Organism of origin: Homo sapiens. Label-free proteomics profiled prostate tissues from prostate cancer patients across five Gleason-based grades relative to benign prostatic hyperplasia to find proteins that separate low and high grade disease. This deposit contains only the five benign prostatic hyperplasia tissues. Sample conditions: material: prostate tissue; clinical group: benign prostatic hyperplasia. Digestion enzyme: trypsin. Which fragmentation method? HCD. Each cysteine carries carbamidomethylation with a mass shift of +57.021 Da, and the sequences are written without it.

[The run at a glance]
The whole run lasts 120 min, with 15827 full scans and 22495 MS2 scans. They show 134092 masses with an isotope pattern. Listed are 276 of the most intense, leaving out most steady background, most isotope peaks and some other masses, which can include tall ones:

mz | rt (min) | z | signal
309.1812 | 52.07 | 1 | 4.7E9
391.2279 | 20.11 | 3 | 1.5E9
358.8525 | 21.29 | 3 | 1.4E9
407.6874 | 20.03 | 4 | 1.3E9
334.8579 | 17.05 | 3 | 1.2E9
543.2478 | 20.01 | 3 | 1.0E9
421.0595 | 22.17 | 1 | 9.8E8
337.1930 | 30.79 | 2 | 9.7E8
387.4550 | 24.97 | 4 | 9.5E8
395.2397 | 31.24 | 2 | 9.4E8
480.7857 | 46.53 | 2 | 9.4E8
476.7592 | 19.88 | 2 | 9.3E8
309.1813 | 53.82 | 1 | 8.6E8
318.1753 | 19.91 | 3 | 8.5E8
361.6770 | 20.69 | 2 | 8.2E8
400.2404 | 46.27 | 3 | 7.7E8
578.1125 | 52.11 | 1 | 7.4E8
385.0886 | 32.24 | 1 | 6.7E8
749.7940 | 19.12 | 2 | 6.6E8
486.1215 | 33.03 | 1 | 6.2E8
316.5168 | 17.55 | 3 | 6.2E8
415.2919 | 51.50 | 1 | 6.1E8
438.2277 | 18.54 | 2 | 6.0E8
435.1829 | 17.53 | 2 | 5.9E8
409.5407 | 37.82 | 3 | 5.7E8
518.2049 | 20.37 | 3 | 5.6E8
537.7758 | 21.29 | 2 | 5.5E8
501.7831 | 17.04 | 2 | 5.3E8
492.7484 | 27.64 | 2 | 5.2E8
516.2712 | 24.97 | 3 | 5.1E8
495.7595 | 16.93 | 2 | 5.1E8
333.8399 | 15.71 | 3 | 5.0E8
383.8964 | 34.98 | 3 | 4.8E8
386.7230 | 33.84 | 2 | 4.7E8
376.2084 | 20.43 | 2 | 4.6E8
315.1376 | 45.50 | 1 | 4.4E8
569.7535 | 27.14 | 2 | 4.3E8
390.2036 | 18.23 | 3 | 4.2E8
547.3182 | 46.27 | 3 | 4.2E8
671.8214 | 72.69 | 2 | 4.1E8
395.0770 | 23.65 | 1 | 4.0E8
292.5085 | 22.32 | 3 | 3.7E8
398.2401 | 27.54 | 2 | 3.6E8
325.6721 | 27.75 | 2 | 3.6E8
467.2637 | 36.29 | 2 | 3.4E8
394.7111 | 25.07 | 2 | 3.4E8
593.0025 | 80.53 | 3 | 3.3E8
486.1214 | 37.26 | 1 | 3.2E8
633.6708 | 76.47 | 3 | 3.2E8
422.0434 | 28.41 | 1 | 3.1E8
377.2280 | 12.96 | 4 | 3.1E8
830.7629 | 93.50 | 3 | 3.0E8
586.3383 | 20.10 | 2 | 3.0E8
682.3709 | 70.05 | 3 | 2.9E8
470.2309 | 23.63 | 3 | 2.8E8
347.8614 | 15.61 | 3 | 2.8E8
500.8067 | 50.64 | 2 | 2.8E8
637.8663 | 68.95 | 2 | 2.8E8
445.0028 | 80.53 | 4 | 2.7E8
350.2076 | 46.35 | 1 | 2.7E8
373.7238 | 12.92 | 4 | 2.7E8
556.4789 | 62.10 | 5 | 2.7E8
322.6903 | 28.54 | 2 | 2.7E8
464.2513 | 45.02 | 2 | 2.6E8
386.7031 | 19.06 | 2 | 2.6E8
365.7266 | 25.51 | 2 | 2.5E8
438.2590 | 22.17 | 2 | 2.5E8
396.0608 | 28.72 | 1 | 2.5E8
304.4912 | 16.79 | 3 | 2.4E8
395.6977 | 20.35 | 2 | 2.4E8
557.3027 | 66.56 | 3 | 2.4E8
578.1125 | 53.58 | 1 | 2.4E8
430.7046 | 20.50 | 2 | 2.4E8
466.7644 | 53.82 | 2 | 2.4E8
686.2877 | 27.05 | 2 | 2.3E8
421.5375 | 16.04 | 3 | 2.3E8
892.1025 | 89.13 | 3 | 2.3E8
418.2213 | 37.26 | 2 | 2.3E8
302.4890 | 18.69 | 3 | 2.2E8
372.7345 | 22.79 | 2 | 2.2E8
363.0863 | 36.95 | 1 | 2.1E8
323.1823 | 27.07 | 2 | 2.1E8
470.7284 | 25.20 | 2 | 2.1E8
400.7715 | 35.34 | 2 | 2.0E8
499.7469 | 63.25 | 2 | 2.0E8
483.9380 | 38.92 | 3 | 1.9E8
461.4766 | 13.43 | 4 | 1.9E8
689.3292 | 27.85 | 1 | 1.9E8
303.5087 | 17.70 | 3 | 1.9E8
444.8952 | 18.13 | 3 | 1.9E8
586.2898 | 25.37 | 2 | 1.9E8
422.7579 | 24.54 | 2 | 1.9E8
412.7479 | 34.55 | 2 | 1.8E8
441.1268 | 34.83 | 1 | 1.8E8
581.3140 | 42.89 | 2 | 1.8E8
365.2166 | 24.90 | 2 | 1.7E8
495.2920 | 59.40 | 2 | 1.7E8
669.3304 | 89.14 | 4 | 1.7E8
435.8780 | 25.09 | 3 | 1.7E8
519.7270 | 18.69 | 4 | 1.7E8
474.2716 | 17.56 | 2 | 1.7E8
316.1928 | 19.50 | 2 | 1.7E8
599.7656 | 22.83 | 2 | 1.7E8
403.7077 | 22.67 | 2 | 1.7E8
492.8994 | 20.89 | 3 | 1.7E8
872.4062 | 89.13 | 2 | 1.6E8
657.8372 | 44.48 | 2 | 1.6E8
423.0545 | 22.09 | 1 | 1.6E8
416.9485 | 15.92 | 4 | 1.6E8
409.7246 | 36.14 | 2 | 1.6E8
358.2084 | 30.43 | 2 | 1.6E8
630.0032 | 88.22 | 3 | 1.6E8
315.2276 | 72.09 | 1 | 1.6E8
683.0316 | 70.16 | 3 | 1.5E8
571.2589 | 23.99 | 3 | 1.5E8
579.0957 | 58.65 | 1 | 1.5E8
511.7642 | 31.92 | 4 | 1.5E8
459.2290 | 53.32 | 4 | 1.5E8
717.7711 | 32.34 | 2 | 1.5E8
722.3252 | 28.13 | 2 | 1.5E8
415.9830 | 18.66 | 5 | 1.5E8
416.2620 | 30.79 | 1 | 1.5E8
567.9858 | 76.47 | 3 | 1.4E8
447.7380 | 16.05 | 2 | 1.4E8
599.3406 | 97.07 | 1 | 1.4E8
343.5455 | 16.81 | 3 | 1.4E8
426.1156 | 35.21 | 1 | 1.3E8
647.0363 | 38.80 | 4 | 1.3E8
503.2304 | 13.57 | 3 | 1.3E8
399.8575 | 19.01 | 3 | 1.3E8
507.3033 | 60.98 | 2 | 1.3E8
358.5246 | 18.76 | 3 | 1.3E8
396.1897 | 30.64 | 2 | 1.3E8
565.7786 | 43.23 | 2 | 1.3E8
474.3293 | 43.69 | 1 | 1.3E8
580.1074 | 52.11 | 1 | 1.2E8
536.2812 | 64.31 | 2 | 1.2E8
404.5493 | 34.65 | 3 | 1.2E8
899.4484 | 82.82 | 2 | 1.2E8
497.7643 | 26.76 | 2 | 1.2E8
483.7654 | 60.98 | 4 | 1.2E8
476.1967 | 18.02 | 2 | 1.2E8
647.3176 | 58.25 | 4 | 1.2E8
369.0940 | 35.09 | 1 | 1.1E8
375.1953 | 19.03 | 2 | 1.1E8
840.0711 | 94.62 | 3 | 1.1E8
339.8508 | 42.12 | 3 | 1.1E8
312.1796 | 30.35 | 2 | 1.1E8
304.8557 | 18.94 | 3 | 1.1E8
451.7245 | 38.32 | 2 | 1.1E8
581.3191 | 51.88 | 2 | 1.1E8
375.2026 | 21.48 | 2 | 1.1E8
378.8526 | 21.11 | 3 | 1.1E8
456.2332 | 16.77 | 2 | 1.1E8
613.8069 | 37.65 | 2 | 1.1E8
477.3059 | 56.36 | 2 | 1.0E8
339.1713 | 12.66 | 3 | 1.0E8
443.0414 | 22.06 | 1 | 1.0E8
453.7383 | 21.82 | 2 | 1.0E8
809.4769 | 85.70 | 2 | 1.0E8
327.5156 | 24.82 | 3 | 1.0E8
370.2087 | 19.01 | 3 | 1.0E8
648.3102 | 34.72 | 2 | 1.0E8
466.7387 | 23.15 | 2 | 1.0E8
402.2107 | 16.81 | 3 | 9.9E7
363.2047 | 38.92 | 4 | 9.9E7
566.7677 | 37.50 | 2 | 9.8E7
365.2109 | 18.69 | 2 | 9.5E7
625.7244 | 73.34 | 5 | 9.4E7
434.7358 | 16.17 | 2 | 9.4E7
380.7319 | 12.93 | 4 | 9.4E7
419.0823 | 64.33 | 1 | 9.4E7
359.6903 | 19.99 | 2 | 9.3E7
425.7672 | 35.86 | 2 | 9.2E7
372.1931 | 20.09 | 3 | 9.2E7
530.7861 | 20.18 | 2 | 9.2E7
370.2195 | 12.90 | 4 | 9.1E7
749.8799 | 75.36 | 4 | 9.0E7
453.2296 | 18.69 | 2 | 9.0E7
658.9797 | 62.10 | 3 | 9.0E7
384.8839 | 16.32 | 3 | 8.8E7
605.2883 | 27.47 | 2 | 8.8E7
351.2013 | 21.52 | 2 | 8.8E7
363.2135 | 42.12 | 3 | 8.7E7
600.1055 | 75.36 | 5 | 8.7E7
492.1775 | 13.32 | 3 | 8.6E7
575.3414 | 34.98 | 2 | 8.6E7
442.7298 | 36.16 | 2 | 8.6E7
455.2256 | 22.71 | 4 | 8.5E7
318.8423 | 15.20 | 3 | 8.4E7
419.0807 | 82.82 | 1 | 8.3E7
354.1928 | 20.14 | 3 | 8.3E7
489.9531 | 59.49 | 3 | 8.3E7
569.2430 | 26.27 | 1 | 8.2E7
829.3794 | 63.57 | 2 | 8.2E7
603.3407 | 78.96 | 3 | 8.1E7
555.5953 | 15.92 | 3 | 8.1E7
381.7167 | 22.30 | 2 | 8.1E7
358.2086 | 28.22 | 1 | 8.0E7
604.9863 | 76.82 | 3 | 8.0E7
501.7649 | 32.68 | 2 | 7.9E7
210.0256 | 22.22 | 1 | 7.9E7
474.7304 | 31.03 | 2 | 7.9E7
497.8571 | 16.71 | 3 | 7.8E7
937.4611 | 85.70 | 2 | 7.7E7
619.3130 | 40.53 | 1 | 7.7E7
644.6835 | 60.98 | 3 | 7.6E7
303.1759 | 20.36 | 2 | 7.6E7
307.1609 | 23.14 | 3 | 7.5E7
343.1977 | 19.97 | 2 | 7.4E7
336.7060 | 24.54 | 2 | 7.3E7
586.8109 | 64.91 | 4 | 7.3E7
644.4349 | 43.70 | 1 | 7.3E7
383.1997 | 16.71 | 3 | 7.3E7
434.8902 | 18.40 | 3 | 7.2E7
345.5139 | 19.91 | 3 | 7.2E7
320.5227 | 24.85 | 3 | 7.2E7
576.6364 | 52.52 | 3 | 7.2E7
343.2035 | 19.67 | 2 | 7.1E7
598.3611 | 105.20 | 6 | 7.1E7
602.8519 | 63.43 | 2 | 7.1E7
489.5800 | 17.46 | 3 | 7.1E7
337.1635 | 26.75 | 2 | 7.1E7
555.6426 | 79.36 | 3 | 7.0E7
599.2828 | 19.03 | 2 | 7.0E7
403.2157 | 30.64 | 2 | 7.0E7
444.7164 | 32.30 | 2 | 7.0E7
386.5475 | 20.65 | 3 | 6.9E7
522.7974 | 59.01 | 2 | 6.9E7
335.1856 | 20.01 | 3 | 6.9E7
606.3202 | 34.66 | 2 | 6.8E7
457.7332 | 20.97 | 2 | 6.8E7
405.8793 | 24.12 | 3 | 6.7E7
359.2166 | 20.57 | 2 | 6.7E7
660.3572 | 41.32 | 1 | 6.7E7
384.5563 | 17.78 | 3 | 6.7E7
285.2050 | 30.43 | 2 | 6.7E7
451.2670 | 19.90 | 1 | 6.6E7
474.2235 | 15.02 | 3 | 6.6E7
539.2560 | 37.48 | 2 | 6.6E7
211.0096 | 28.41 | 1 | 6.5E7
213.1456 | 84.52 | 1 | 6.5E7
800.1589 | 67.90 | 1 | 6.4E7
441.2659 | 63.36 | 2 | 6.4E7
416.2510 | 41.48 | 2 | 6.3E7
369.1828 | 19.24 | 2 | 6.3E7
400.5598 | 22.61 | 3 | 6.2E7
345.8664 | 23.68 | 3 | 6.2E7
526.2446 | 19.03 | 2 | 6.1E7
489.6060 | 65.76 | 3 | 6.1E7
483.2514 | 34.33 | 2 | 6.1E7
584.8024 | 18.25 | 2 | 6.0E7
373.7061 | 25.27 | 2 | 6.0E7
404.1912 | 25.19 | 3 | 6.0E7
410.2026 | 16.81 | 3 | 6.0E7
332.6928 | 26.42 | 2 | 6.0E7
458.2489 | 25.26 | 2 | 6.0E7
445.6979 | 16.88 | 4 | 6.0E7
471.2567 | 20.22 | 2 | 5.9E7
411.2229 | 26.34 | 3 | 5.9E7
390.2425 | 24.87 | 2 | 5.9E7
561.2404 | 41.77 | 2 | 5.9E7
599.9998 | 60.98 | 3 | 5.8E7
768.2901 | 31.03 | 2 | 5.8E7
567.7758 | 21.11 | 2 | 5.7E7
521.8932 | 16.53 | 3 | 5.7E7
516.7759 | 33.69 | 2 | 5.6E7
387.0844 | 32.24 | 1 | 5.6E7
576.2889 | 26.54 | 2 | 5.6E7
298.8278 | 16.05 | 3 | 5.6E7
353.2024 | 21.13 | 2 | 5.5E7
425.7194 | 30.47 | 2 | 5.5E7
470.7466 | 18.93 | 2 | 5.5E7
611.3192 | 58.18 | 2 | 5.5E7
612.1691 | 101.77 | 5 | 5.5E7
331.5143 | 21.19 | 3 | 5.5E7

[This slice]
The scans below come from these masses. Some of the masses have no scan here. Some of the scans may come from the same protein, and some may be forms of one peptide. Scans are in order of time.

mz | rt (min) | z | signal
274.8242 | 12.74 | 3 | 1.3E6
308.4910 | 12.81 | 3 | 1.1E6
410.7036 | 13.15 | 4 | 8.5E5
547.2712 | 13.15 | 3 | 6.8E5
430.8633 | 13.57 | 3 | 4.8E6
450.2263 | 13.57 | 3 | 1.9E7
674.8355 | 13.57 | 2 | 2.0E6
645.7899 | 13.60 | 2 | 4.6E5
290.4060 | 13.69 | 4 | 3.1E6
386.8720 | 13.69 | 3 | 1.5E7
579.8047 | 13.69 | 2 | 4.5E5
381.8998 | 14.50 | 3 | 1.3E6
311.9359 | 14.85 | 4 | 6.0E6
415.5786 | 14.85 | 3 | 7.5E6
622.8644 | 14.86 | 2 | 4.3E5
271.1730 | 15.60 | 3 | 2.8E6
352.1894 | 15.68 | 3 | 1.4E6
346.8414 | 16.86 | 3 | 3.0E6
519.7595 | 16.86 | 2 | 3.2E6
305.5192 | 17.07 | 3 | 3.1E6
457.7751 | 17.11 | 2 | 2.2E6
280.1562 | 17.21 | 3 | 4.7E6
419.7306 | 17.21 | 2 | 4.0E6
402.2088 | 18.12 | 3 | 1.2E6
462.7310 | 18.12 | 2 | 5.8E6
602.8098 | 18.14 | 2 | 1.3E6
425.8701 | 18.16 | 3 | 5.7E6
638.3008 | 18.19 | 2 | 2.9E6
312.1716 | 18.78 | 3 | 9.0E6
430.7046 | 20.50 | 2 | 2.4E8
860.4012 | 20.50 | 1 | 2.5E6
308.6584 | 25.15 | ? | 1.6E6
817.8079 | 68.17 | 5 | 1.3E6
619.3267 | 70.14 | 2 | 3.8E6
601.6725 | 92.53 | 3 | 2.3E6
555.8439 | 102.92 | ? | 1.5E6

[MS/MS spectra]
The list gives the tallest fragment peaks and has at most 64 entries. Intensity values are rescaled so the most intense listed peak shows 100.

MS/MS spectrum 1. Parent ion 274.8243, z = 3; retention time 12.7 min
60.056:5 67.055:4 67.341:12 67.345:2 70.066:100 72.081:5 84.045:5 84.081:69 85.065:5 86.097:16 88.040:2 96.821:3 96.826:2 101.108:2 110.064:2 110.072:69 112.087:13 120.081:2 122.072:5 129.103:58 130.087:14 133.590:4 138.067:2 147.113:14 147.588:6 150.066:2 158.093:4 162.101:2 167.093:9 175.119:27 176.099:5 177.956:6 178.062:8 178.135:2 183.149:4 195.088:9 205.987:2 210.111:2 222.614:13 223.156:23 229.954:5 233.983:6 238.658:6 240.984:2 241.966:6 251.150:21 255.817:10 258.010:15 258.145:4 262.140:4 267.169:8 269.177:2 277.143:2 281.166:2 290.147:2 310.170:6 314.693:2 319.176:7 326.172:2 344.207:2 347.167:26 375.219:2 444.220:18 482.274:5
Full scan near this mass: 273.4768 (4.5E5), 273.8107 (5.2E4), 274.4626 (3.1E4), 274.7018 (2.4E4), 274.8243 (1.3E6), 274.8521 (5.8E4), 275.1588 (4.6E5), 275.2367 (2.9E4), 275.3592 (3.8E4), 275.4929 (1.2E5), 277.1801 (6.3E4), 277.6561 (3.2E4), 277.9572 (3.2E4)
Matches:
1. GHRPLDK (85%)
From: Fibrinogen beta chain (FGB, P02675)
Annotation:
ion	m/z
imm. P	70.066
imm. H	110.072
imm. K-17	84.081
y1-18	129.103
imm. L/I	86.097
y1	147.113
y1-17	130.087
imm. R-17	112.087
y6^3+	255.817
b2	195.088
a2	167.093
int. RPLD	482.274
b3^2+	176.099
y2	262.140
imm. D	88.040
b5^2+	281.166
y5^2+	314.693
int. PLD	326.172
imm. K	101.108

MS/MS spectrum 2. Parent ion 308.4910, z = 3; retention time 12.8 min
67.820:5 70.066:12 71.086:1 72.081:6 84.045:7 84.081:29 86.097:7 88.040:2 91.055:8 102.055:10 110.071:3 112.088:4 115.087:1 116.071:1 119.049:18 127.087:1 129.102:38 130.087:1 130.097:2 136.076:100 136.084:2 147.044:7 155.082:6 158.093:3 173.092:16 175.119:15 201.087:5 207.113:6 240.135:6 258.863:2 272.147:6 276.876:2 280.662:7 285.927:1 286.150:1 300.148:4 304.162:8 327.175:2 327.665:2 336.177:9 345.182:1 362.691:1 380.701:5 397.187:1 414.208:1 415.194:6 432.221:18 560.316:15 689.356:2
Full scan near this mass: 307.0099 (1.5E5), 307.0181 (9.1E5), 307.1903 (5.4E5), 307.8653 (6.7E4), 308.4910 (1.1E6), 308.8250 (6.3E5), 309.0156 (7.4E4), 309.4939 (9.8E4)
Matches:
1. YAEKQER (99%)
From: Calponin-1 (CNN1, P51911)
Annotation:
ion	m/z
imm. Y	136.076
imm. K-17	84.081
y3	432.221
int. AE-28	173.092
y4	560.316
y1	175.119
imm. E	102.055
y5-18^2+	336.177
y2	304.162
y4^2+	280.662
imm. E-18	84.045
a2	207.113
y4-17^2+	272.147
y3-17	415.194
int. AE	201.087
y6^2+	380.701
imm. R-17	112.088
y1-17	158.093
y5	689.356
y2-18	286.150
y3-18	414.208
y5^2+	345.182

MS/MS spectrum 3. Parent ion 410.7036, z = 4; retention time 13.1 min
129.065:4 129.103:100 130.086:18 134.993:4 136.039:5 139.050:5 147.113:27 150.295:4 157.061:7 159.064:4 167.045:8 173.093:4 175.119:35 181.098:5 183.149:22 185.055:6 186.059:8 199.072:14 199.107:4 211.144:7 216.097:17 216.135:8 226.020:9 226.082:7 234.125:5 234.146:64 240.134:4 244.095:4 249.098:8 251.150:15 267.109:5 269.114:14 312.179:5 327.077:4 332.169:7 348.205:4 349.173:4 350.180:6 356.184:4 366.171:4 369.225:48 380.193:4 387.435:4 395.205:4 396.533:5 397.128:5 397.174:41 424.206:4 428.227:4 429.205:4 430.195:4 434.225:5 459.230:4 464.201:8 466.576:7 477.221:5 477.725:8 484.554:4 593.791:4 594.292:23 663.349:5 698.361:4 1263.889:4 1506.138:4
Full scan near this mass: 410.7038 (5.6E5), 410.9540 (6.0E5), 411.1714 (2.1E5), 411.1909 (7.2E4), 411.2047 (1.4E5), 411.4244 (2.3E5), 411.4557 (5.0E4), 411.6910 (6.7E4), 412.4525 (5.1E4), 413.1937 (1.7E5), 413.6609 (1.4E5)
Matches:
1. NEPLHEKEAKDDSK (99%)
From: Leiomodin-1 (LMOD1, P29536)
Annotation:
ion	m/z
y1-18	129.103
y2	234.146
y1	147.113
y1-17	130.086
a2	216.097
y4	464.201
y2-18	216.135
y6^2+	332.169
b2-18	226.082
b9^3+	350.180
int. HEK	395.205
int. LHE	380.193
y10^2+	593.791
b2	244.095
int. PLH	348.205
y3	349.173
int. AKDD	430.195

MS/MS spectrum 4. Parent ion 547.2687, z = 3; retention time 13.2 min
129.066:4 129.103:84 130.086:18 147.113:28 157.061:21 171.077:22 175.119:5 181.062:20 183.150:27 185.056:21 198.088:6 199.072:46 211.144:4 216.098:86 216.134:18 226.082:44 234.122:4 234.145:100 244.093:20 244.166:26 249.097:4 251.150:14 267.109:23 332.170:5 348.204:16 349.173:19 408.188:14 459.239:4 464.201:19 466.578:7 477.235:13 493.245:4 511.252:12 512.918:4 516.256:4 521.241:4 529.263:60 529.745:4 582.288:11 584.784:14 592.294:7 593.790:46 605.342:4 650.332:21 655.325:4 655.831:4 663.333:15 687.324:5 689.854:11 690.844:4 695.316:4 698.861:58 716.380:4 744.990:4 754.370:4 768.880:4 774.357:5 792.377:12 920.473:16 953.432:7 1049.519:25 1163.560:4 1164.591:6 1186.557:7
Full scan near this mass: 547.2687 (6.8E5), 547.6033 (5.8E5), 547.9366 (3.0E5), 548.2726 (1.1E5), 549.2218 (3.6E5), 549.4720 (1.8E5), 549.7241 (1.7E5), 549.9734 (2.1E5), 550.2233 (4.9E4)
The same neutral mass as scan 3, at another charge and at about the same time. Shared peaks include that scan's b2, y1, y2, y3, y4, y6^2+ and y10^2+.
Matches:
1. NEPLHEKEAKDDSK (99%)
From: Leiomodin-1 (LMOD1, P29536)
Annotation:
ion	m/z
y2	234.145
a2	216.098
y1-18	129.103
y12^2+	698.861
y10^2+	593.790
b2-18	226.082
y1	147.113
int. PL-28	183.150
y9	1049.519
int. HE	267.109
y11^2+	650.332
b2	244.093
y3	349.173
y4	464.201
y1-17	130.086
y2-18	216.134
int. PLH	348.204
y8	920.473
y6	663.333
int. LH	251.150
y10-18^2+	584.784
y7	792.377
y12-18^2+	689.854
y5	592.294
y7-18	774.357
y6^2+	332.170
b12-17^2+	695.316
int. HE-18	249.097
int. PLHEK	605.342
int. PL	211.144
y9-18^2+	516.256
y13-18^2+	754.370

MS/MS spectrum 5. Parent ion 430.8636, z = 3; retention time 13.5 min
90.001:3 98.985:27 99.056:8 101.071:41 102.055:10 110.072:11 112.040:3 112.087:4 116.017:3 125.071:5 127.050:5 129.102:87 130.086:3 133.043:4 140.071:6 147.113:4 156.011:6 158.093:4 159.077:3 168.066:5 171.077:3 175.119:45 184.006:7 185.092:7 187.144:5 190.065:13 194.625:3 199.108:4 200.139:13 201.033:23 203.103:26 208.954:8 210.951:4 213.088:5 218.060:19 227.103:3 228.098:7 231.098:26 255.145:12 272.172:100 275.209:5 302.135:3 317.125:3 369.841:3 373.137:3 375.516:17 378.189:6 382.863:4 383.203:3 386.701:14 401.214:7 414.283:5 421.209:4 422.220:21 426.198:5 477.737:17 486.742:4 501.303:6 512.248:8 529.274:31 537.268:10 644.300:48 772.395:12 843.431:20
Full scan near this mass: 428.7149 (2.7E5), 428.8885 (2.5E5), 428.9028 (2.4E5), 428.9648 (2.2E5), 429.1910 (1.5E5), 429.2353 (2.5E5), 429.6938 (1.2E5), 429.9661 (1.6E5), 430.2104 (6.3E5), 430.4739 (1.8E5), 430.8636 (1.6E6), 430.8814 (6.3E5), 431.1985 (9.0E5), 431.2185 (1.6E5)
Matches:
1. GCTEAKDQEPR (99%)
From: CD177 antigen (CD177, Q8N6Q3)
Annotation:
ion	m/z
y2	272.172
y5	644.300
y1	175.119
imm. Q	101.071
y4	529.274
int. TE	231.098
int. TE-28	203.103
y7^2+	422.220
y7	843.431
b2	218.060
y8-18^2+	477.737
y6^2+	386.701
int. AK	200.139
a2	190.065
y6	772.395
y2-17	255.145
y9^2+	537.268
imm. E	102.055
y4-17	512.248
y3	401.214
y6-17^2+	378.189
int. TE-18	213.088
imm. C(cam)	133.043
y8^2+	486.742
int. EP-28	199.108
y1-17	158.093
imm. R-17	112.087
int. TEA	302.135
y3-18	383.203
int. EP	227.103
int. DQE	373.137

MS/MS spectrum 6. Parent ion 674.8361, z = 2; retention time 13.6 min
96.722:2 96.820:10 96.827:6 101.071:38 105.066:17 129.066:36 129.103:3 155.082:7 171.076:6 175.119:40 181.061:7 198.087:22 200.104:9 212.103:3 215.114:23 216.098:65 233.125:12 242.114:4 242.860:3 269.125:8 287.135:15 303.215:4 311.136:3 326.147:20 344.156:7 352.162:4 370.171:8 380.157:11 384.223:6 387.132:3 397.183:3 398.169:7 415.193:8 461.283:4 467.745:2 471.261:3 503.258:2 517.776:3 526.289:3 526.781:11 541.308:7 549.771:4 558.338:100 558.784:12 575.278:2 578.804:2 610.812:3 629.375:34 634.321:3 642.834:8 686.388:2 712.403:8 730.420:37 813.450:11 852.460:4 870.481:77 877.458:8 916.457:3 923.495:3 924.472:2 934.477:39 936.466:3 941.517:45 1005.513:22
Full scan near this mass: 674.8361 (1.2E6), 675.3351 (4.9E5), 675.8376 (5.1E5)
Matches:
1. GASQAGM[Oxidation]TAPGTKR (99%)
From: Calponin-1 (CNN1, P51911)
Annotation:
ion	m/z
y5	558.338
y9-64	870.481
b3	216.098
y10-64	941.517
y1	175.119
y9	934.477
a2	101.071
y7	730.420
b2	129.066
y6	629.375
b3-18	198.087
y10	1005.513
b4-18	326.147
int. ASQ	287.135
y11-17^2+	558.784
int. QA	200.104
b5	415.193
y8	877.458
y7-18	712.403
p-64^2+	642.834
int. ASQ-18	269.125
y5-17	541.308
b4	344.156
int. PG	155.082
b5-17	398.169
int. PGTK	384.223
y4	461.283
y2	303.215
b5-18	397.183
y12^2+	610.812
y10-64^2+	471.261
y10^2+	503.258
y9^2+	467.745
y12-64^2+	578.804

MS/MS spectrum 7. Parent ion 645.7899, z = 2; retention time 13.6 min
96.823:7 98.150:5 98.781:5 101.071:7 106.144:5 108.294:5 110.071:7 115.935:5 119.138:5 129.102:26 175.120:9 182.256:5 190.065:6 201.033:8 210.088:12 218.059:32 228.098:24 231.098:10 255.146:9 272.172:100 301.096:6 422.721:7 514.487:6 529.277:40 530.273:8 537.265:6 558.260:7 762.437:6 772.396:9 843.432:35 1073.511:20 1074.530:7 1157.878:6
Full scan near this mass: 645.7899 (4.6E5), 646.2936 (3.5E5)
Same neutral mass as scan 5, in a different charge state and at about the same time. Recurring here: scan 5's b2, y1, y2, y4, y6, y7 and y9^2+.
Matches:
1. GCTEAKDQEPR (99%)
From: CD177 antigen (CD177, Q8N6Q3)
Annotation:
ion	m/z
y2	272.172
y4	529.277
y7	843.432
b2	218.059
y9	1073.511
int. TE	231.098
y6	772.396
y1	175.120
y2-17	255.146
imm. Q	101.071
b3-18	301.096
a2	190.065
y9^2+	537.265

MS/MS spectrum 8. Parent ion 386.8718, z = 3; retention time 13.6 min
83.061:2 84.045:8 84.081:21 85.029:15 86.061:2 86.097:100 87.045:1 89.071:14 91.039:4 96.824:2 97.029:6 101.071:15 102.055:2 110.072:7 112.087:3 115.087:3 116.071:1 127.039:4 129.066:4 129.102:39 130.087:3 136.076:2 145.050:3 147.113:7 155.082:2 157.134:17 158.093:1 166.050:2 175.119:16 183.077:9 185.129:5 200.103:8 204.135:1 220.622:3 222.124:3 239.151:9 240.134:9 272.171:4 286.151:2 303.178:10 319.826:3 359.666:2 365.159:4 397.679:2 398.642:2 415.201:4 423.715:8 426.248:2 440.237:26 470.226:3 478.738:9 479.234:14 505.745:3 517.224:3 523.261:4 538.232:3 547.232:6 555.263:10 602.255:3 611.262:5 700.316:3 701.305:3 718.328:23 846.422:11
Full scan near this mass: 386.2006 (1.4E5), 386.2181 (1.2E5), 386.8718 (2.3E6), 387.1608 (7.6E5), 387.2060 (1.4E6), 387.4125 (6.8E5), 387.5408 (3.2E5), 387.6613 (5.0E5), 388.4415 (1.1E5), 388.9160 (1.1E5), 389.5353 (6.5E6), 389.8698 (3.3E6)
Matches:
1. LAQKYDHQR (99%)
From: Calponin-1 (CNN1, P51911)
Annotation:
ion	m/z
imm. L/I	86.097
y3	440.237
y5	718.328
imm. K-17	84.081
a2	157.134
y1	175.119
imm. Q	101.071
y7-17^2+	479.234
y6	846.422
y2	303.178
y4	555.263
y7-18^2+	478.738
imm. Q-17	84.045
int. AQ	200.103
y6^2+	423.715
imm. H	110.072
b2	185.129
y6-17^2+	415.201
y8^2+	523.261
imm. R-17	112.087
y3^2+	220.622
y5-17	701.305
y5-18	700.316
imm. Y	136.076
y2-17	286.151
y5^2+	359.666
y1-17	158.093

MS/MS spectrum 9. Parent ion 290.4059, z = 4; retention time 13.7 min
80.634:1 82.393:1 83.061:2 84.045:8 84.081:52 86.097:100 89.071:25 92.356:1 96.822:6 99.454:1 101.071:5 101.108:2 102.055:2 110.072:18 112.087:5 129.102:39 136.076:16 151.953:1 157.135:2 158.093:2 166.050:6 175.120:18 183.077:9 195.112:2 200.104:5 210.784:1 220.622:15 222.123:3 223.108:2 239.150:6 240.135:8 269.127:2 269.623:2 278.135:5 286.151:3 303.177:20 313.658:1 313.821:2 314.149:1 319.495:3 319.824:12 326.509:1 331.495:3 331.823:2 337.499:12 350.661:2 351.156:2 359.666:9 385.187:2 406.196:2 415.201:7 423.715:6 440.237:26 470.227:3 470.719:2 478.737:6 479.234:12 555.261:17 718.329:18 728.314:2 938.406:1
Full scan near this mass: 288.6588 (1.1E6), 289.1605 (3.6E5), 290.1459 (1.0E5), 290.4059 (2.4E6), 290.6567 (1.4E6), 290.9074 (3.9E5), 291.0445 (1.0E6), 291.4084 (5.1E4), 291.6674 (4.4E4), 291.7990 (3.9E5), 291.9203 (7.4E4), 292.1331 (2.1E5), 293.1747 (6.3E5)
The same neutral mass as scan 8, at another charge and at about the same time. Recurring here: scan 8's y1, y2, y3, y3^2+, y4, y5, y5^2+ and y6^2+.
Matches:
1. LAQKYDHQR (99%)
From: Calponin-1 (CNN1, P51911)
Annotation:
ion	m/z
imm. L/I	86.097
imm. K-17	84.081
y3	440.237
y2	303.177
y5	718.329
imm. H	110.072
y1	175.120
y4	555.261
imm. Y	136.076
y3^2+	220.622
y7-17^2+	479.234
y5^2+	359.666
imm. Q-17	84.045
y6-17^2+	415.201
y6^2+	423.715
y7-18^2+	478.737
y4^2+	278.135
imm. R-17	112.087
imm. Q	101.071
int. AQ	200.104
b7^3+	286.151
y5-18^2+	350.661
y4-17^2+	269.623
y5-17^2+	351.156
y1-17	158.093
a2	157.135
y4-18^2+	269.127
imm. K	101.108

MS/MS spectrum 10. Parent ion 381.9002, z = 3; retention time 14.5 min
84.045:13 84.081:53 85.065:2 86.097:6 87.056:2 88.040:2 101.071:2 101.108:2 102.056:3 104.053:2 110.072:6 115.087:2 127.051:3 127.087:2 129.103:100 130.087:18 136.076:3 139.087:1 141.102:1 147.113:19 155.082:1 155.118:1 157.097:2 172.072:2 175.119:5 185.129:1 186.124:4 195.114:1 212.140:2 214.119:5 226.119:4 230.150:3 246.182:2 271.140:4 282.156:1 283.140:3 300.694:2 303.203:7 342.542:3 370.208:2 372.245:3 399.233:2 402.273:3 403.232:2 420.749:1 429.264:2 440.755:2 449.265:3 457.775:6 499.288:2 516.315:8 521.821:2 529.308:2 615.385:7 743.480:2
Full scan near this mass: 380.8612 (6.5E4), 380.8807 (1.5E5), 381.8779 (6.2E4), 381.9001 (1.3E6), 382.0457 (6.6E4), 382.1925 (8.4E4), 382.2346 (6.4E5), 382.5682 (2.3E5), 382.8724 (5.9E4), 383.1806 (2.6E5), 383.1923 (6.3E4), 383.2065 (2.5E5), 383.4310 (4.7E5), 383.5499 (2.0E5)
Matches:
1. TKGNKVNVGVK (99%)
From: Calponin-1 (CNN1, P51911)
Annotation:
ion	m/z
y1-18	129.103
imm. K-17	84.081
y1	147.113
y1-17	130.087
y5	516.315
y3	303.203
y6	615.385
y9^2+	457.775
int. NVG	271.140
y9-17^2+	449.265
y7^2+	372.245
y4	402.273
b2	230.150
y7	743.480
imm. N	87.056
y2	246.182
imm. K	101.108
b5	529.308
int. GNKV	399.233
b2-18	212.140
int. VNVG	370.208
y10^2+	521.821
y8^2+	429.264
b9-18^2+	440.755
y8-17^2+	420.749

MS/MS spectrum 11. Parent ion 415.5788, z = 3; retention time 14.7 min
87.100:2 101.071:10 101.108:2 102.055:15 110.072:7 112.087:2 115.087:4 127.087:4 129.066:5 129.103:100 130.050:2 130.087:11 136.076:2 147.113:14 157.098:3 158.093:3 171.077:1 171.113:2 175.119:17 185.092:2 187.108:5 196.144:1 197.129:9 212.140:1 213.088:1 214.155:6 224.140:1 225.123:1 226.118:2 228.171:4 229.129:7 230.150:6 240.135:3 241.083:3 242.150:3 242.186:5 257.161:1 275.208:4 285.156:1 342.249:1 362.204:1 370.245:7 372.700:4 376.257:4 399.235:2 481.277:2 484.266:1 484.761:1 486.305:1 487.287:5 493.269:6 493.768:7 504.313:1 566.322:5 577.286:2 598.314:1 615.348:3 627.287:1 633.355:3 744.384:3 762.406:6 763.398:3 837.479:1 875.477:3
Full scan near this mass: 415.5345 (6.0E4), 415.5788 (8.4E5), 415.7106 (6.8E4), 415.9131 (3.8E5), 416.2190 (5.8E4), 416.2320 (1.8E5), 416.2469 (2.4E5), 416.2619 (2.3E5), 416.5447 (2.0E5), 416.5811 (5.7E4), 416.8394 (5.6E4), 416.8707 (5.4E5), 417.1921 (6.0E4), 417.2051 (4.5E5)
Matches:
1. KKTQEEVAALK (85%)
From: ELKS/Rab6-interacting/CAST family member 1 (ERC1, Q8IUD2)
Annotation:
ion	m/z
b2^2+	129.103
imm. E	102.055
y1	147.113
y1-17	130.087
imm. Q	101.071
b9^2+ iso1	493.768
int. KT	230.150
b9^2+	493.269
y2-18	242.186
b6^2+	372.700
b6	744.384
int. VAA	242.150
b5	615.348
a1	101.108
b3-17^2+	171.113
int. KT-18	212.140
b9-17^2+	484.761
b9-18^2+	484.266
b4	486.305

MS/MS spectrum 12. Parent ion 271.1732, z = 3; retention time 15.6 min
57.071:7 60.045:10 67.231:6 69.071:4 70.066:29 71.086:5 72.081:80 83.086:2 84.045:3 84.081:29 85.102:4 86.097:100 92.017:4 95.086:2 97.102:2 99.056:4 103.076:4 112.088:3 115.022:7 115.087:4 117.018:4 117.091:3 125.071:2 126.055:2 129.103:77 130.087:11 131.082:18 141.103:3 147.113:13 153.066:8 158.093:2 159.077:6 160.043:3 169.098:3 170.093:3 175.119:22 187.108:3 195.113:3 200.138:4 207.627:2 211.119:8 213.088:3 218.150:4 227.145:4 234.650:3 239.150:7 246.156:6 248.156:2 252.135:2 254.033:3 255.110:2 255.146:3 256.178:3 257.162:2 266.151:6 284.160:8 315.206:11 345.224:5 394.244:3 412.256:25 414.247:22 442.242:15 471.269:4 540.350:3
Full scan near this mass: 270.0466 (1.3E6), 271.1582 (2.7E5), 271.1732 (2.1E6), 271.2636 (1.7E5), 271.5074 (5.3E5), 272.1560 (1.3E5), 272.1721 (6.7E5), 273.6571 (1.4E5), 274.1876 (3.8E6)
Matches:
1. LSAKPPAK (99%)
From: Non-histone chromosomal protein HMG-14 (HMGN1, P05114)
Annotation:
ion	m/z
imm. L/I	86.097
y1-18	129.103
imm. P	70.066
imm. K-17	84.081
y4	412.256
y1	147.113
y1-17	130.087
y3	315.206
imm. S	60.045
int. PPA	266.151
y2	218.150
y2-18	200.138
y4-18	394.244
y5	540.350

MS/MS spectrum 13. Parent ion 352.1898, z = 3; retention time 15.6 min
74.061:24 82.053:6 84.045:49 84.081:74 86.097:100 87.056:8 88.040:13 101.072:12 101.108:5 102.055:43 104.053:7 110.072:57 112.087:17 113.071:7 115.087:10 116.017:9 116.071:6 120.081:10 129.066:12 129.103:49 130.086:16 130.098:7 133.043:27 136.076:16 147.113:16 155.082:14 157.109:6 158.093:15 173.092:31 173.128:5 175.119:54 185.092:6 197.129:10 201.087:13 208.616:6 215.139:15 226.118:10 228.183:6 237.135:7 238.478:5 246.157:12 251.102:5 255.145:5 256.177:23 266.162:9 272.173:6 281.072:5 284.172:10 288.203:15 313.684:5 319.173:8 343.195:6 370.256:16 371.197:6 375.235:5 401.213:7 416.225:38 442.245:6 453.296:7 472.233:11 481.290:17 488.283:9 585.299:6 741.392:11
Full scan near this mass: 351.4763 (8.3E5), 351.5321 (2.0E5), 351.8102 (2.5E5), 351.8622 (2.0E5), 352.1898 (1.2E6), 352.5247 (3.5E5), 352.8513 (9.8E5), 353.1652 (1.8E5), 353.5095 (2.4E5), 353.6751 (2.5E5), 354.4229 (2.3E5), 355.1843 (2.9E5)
Matches:
1. EALAEKEHK (85%)
From: Regulation of nuclear pre-mRNA domain-containing protein 1A (RPRD1A, Q96P16)
Annotation:
ion	m/z
imm. L/I	86.097
imm. K-17	84.081
imm. H	110.072
imm. E-18	84.045
y1-18	129.103
a1	102.055
a2	173.092
y1^2+	74.061
y1-17	130.086
y1	147.113
b2	201.087
y6	741.392
y2	284.172
y2-18	266.162
y6^2+	371.197
imm. K	101.108

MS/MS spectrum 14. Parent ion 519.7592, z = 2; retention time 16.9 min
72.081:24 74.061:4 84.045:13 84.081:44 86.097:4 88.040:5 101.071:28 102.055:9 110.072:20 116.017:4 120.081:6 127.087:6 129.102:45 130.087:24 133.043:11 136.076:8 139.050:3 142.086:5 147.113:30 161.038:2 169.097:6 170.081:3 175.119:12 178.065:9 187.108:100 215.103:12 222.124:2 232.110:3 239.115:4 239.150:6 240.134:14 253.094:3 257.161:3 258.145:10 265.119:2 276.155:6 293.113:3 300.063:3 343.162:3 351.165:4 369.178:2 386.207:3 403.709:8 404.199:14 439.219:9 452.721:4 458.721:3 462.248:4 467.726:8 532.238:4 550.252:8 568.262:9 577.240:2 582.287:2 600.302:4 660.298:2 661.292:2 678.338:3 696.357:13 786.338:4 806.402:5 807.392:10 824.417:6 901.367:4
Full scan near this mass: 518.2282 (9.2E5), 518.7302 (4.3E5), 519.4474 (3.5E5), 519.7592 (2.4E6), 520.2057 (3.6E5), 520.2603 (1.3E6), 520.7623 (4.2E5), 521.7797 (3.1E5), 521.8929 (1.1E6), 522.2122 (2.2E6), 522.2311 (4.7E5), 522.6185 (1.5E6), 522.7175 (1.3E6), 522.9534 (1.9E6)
Matches:
1. DVQKEYEK (99%)
From: Sarcolemmal membrane-associated protein (SLMAP, Q14BN4)
Annotation:
ion	m/z
a2	187.108
y1-18	129.102
imm. K-17	84.081
y1	147.113
imm. Q	101.071
imm. V	72.081
y1-17	130.087
y6-17^2+	404.199
imm. E-18	84.045
y5	696.357
b2	215.103
y2-18	258.145
y6-17	807.392
imm. E	102.055
y4	568.262
y3	439.219
y6-18^2+	403.709
y4-18	550.252
imm. Y	136.076
y6	824.417
y2	276.155
a1	88.040
y6-18	806.402
y7^2+	462.248
b5	600.302
int. QKE	386.207
int. QK	257.161
int. EY	293.113
b3	343.162
b5-18	582.287
int. EY-28	265.119

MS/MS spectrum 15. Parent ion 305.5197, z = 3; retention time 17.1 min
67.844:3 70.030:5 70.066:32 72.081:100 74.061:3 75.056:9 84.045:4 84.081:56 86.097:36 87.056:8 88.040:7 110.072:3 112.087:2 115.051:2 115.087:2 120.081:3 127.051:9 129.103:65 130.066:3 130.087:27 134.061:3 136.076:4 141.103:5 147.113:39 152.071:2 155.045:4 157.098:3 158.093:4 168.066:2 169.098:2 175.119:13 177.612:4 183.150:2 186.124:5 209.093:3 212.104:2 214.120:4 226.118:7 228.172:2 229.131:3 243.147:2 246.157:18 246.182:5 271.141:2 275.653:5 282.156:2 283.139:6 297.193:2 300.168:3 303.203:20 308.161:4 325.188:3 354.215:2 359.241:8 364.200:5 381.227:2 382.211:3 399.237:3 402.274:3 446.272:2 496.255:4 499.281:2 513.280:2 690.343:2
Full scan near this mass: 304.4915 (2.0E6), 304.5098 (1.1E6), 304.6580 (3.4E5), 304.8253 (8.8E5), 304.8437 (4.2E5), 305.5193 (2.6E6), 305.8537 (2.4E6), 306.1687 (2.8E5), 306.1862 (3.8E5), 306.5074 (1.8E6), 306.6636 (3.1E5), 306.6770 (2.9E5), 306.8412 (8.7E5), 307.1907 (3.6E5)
Against scan 10, the neutral mass is about 229.14 Da lighter. Shared peaks include that scan's y1, y2, y3 and y4. Shifted by that mass: scan 10's b5 to 300.168 (b3 here).
Matches:
1. GNKVNVGVK (98%)
From: Calponin-1 (CNN1, P51911)
Annotation:
ion	m/z
imm. V	72.081
y1-18	129.103
imm. K-17	84.081
y1	147.113
y1-17	130.087
y3	303.203
imm. N	87.056
b3-17	283.139
y2	246.182
b2-17	155.045
b5-17	496.255
y1^2+	74.061
b4-17	382.211
b4	399.237
y4	402.274
b3	300.168
int. NVG	271.141
y2-18	228.172
b3-18	282.156
b4-18	381.227
b5	513.280

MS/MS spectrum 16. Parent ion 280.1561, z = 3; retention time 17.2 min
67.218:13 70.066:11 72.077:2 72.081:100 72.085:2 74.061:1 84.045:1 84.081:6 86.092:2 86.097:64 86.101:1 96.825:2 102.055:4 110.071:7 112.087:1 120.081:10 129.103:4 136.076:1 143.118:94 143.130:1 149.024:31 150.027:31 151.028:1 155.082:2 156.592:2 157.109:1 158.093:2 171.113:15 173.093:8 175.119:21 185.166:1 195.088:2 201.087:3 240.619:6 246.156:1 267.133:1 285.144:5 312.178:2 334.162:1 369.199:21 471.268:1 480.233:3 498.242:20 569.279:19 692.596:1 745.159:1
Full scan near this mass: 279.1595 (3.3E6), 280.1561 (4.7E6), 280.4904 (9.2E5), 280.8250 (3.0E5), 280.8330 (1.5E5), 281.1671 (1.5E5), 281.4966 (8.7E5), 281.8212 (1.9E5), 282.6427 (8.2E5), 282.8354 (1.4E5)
Matches:
1. GLVAEGHR (99%)
From: Vinculin (VCL, P18206)
Annotation:
ion	m/z
imm. V	72.081
a2	143.118
imm. L/I	86.097
y1	175.119
y3	369.199
y4	498.242
y5	569.279
b2	171.113
int. AE-28	173.093
imm. H	110.071
y4-18^2+	240.619
y5^2+	285.144
imm. E	102.055
y4-18	480.233
int. AE	201.087
y1-17	158.093
int. GH	195.088
y2^2+	156.592
y2	312.178
imm. R-17	112.087
imm. E-18	84.045
y1-18	157.109

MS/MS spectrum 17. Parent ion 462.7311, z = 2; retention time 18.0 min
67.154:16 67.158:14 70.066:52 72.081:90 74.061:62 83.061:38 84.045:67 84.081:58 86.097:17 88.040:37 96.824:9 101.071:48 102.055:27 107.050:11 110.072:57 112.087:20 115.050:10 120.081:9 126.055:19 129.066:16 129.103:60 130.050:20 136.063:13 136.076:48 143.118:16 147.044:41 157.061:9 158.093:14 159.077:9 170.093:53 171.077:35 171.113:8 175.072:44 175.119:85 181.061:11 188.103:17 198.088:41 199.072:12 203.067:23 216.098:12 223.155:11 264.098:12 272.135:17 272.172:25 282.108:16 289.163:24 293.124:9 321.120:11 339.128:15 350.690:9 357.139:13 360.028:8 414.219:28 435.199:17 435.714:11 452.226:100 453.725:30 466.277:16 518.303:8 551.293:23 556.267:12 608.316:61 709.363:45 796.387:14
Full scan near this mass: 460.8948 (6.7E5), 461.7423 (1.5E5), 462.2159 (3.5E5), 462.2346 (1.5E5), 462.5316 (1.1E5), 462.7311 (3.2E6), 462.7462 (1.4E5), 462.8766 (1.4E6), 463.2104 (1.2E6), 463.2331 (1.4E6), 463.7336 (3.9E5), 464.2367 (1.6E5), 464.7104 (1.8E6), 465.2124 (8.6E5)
Matches:
1. QSTGVYNR (99%)
From: Leiomodin-1 (LMOD1, P29536)
Annotation:
ion	m/z
y3	452.226
imm. V	72.081
y1	175.119
imm. Q-17	84.045
imm. T	74.061
y5	608.316
imm. Y	136.076
a1	101.071
y6	709.363
b2-18	198.088
p-18^2+	453.725
y2	289.163
y4	551.293
imm. R-17	112.087
a2	188.103
y2-17	272.135
y3-17	435.199
y1-17	158.093
b4-17	357.139
b2	216.098
b2-17	199.072

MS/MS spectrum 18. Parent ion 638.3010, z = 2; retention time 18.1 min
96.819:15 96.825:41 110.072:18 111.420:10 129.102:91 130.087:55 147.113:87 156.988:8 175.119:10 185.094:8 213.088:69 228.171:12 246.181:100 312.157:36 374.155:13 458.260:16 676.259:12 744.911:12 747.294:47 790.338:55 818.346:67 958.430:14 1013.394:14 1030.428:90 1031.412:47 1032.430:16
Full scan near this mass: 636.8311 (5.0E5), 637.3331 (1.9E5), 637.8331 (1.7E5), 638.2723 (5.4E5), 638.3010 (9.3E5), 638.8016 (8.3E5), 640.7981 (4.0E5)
Matches:
1. RACGCAAAPDVK (90%)
From: Tenascin (TNC, P24821)
Annotation:
ion	m/z
y2	246.181
y1-18	129.102
b10	1030.428
y1	147.113
int. PD	213.088
b8	818.346
y1-17	130.087
b7	747.294
y10-17	1031.412
int. PDV	312.157
y4	458.260
b10-17	1013.394
b7^2+	374.155
b6	676.259
y2-18	228.171
int. PD-28	185.094

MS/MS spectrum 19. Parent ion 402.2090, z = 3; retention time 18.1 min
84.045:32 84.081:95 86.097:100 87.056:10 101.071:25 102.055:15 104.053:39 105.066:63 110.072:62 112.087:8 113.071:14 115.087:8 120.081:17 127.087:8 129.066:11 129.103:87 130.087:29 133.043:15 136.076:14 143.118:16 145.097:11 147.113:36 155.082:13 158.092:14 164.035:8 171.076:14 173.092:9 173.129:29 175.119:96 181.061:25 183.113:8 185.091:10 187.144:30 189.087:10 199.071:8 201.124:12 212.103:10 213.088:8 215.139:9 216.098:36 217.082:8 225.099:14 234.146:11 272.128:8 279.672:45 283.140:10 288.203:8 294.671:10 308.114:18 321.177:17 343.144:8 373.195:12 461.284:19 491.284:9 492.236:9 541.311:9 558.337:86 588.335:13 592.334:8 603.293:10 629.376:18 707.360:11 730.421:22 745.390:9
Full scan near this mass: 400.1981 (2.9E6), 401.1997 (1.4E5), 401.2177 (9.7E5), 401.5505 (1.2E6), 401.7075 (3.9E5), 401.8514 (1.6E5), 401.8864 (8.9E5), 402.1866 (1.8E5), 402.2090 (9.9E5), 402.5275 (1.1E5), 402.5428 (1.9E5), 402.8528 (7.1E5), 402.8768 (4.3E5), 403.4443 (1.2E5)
Against scan 6, this peptide measures about 144.05 Da lighter. Recurring here: that scan's y1, y4, y5, y6 and y7.
Matches:
1. SQAGMTAPGTKR (99%)
From: Calponin-1 (CNN1, P51911)
Annotation:
ion	m/z
y1	175.119
imm. K-17	84.081
y5	558.337
y5^2+	279.672
imm. M	104.053
b2	216.098
imm. Q-17	84.045
imm. Q	101.071
y7	730.421
y4	461.284
y6	629.376
y1-17	158.092
y5-17	541.311
imm. R-17	112.087
b2-17	199.071

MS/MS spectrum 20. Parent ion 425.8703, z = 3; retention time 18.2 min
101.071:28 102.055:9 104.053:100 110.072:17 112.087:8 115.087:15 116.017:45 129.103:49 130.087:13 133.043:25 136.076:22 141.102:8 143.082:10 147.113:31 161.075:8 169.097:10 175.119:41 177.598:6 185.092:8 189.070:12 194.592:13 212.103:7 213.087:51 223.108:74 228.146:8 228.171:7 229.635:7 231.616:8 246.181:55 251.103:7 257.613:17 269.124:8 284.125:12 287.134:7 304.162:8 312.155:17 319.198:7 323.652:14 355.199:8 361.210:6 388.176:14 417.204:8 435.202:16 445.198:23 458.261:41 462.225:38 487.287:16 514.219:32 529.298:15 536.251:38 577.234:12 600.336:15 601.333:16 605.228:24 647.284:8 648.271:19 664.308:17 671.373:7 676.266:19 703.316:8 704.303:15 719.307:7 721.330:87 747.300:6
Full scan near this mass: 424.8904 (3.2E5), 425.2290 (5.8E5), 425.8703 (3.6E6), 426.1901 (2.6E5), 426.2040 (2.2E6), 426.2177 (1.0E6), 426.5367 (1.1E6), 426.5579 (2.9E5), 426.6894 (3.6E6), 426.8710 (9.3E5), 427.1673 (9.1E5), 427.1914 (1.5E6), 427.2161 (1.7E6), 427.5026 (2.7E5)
Same neutral mass as scan 18, in a different charge state and at about the same time. Recurring here: scan 18's b6, b7, y1, y2 and y4.
Matches:
1. RACGCAAAPDVK (99%)
From: Tenascin (TNC, P24821)
Annotation:
ion	m/z
y2	246.181
y1-18	129.103
y4	458.261
y1	147.113
imm. C(cam)	133.043
b5	605.228
b4	445.198
b6	676.266
a6	648.271
int. PDV	312.155
y6	600.336
y5	529.298
b3	388.176
b3^2+	194.592
y1-17	130.087
int. APD	284.125
a5	577.234
a4	417.204
imm. R-17	112.087
b2	228.146
a7	719.307
y4^2+	229.635
y2-18	228.171
y7	671.373
b7	747.300
y3	361.210
Likely co-fragmented peptide: MGQTMER [z=2] - y1 175.119, b2 189.070, y2 304.162, y3 435.202, y4 536.251, y5 664.308, y6 721.330

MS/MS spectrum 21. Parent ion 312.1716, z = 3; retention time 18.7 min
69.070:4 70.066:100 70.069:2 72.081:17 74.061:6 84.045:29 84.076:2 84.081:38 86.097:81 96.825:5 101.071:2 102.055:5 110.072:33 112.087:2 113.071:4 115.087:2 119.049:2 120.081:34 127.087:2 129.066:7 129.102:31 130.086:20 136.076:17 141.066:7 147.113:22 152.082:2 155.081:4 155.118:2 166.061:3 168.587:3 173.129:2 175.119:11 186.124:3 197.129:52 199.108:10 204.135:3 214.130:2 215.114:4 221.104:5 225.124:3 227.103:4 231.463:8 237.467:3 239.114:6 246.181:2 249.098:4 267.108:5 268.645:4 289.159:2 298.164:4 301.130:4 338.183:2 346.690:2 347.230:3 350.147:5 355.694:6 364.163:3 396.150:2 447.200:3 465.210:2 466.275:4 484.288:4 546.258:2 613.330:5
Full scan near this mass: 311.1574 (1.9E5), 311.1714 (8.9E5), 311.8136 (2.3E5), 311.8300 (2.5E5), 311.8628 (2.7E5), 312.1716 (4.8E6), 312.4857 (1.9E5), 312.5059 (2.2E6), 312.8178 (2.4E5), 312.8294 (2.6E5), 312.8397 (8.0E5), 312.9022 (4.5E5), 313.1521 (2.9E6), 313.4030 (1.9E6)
Matches:
1. EIPEYRK (85%)
From: Plexin-D1 (PLXND1, Q9Y4D7)
Annotation:
ion	m/z
imm. P	70.066
imm. L/I	86.097
imm. K-17	84.081
y1-18	129.102
imm. E-18	84.045
y1	147.113
y1-17	130.086
imm. Y	136.076
y5^3+	231.463
y1^2+	74.061
a1	102.055
y4^2+	298.164
y3	466.275
b2-18	225.124
imm. R-17	112.087
y4-18^2+	289.159
y5^2+	346.690

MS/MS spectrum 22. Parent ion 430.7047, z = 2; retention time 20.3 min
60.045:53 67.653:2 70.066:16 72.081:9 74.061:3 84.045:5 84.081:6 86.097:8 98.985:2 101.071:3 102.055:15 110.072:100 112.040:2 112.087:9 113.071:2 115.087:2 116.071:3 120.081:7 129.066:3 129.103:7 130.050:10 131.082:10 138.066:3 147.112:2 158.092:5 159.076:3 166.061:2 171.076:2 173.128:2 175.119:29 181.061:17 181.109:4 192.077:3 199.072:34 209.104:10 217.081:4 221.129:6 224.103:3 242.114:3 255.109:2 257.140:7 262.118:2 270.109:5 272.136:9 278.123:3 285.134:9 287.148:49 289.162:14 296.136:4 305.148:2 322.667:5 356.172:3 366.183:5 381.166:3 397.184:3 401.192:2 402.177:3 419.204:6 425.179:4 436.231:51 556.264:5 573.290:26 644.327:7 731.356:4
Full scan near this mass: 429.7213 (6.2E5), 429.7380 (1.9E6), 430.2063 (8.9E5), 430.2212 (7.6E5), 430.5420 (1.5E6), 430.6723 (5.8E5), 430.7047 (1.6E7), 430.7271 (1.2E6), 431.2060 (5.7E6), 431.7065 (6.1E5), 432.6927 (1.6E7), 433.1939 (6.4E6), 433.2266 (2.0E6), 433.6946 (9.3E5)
Matches:
1. [Acetyl]-SSAHFNR (99%)
From: Calponin-1 (CNN1, P51911)
Annotation:
ion	m/z
imm. H	110.072
imm. S	60.045
y3	436.231
y4^2+	287.148
b2-18	199.072
y1	175.119
y4	573.290
a1	102.055
y2	289.162
int. SA-28	131.082
b1	130.050
int. AH	209.104
int. HF	285.134
y2-17	272.136
imm. R-17	112.087
imm. F	120.081
int. HF-28	257.140
y5	644.327
y3-17	419.204
y5^2+	322.667
b3-18	270.109
y1-17	158.092
y6^2+	366.183
y4-17	556.264
int. SAH	296.136
b2	217.081
y6	731.356
b4	425.179
int. AH-28	181.109
int. SAH-18	278.123
int. SA	159.076
int. AHF	356.172
a4	397.184
int. FN	262.118

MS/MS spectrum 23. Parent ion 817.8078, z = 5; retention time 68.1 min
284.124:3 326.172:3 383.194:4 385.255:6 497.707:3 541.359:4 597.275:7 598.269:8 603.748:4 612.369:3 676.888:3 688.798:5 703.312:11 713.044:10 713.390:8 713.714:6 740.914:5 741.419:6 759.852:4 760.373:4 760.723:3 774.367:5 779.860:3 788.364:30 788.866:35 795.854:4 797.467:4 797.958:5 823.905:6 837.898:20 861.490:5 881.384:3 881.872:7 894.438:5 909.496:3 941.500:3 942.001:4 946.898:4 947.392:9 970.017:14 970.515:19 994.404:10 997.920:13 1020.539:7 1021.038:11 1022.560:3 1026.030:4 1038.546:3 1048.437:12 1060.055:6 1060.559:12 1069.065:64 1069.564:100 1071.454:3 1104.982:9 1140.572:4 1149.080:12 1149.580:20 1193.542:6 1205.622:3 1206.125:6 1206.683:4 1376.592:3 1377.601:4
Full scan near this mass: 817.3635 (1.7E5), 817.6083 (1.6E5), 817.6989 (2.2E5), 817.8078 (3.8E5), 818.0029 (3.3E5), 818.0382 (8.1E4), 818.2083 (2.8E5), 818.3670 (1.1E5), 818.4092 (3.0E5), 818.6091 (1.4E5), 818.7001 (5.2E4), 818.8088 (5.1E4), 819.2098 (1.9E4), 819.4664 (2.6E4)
Matches:
1. KAPDAGGCLHADPDLGVLCPTGCQLQEALLQQERPIR picked at isotope +1 (90%)
From: Fibrinogen beta chain (FGB, P02675)
Annotation:
ion	m/z
y18^2+ iso1	1069.564
y18^2+	1069.065
b16^2+ iso1	788.866
b16^2+	788.364
y19^2+ iso1	1149.580
b17^2+	837.898
y16^2+ iso1	970.515
y16^2+	970.017
y18-17^2+	1060.559
y19^2+	1149.080
y17^2+ iso1	1021.038
b14^2+	703.312
y18^3+	713.044
y17^2+	1020.539
b12^2+	597.275
b12	1193.542
y12^2+ iso1	741.419
y20^2+ iso1	1206.125
y3	385.255
y18-18^2+	1060.055
b18^2+	894.438
y12^2+	740.914
y14^2+	861.490
b15^2+	759.852
y4	541.359
y15^2+ iso1	942.001
y10-17	1206.683
y13^2+	797.467
y19-17^2+	1140.572
int. PDLG	383.194
y7-17	909.496
y11^2+	676.888
y10^2+	612.369
y15^2+	941.500
y8-17	1022.560
int. APD	284.124
b16-17^2+	779.860
y20^2+	1205.622
int. PDL	326.172

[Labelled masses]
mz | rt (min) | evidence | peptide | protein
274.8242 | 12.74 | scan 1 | GHRPLDK | FGB
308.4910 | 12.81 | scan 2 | YAEKQER | CNN1
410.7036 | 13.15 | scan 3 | NEPLHEKEAKDDSK | LMOD1
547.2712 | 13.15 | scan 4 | NEPLHEKEAKDDSK | LMOD1
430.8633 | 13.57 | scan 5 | GCTEAKDQEPR | CD177
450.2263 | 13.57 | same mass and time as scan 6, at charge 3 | GASQAGM[Oxidation]TAPGTKR | CNN1
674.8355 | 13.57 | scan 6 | GASQAGM[Oxidation]TAPGTKR | CNN1
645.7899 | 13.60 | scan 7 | GCTEAKDQEPR | CD177
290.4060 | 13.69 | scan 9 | LAQKYDHQR | CNN1
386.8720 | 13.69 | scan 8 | LAQKYDHQR | CNN1
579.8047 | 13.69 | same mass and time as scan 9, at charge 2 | LAQKYDHQR | CNN1
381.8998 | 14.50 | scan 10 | TKGNKVNVGVK | CNN1
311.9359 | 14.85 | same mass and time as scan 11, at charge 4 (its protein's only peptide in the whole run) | KKTQEEVAALK | ERC1 (rests on one peptide)
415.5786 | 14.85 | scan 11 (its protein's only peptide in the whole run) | KKTQEEVAALK | ERC1 (rests on one peptide)
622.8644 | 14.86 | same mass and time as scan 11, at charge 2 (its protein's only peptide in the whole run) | KKTQEEVAALK | ERC1 (rests on one peptide)
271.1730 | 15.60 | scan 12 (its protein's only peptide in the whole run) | LSAKPPAK | HMGN1 (rests on one peptide)
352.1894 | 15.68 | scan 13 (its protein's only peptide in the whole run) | EALAEKEHK | RPRD1A (rests on one peptide)
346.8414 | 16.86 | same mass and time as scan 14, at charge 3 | DVQKEYEK | SLMAP
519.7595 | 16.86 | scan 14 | DVQKEYEK | SLMAP
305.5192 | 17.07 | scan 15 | GNKVNVGVK | CNN1
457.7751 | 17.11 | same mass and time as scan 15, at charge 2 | GNKVNVGVK | CNN1
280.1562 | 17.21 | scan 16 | GLVAEGHR | VCL
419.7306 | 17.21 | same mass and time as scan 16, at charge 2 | GLVAEGHR | VCL
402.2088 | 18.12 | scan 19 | SQAGMTAPGTKR | CNN1
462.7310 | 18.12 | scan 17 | QSTGVYNR | LMOD1
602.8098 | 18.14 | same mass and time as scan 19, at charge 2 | SQAGMTAPGTKR | CNN1
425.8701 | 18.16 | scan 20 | RACGCAAAPDVK | TNC
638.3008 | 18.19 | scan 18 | RACGCAAAPDVK | TNC
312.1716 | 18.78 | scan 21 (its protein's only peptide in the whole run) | EIPEYRK | PLXND1 (rests on one peptide)
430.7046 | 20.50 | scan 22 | [Acetyl]-SSAHFNR | CNN1
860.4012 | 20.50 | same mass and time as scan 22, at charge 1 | [Acetyl]-SSAHFNR | CNN1
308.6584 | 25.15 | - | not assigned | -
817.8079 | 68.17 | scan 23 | KAPDAGGCLHADPDLGVLCPTGCQLQEALLQQERPIR picked at isotope +1 | FGB
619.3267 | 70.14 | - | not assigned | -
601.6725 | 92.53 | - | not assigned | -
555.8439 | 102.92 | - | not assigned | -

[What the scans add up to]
- Scans 1 and 23: 2 peptides of Fibrinogen beta chain (FGB, P02675). These scans cover residues 45-51 and 88-124 of its 491 residues.
- Scans 2, 6, 8, 9, 10, 15, 19 and 22: 7 peptides of Calponin-1 (CNN1, P51911). These scans cover residues 2-8, 22-30, 133-150 and 213-226 of its 297 residues.
- Scans 3, 4 and 17: 2 peptides of Leiomodin-1 (LMOD1, P29536). These scans cover residues 58-65 and 274-287 of its 600 residues.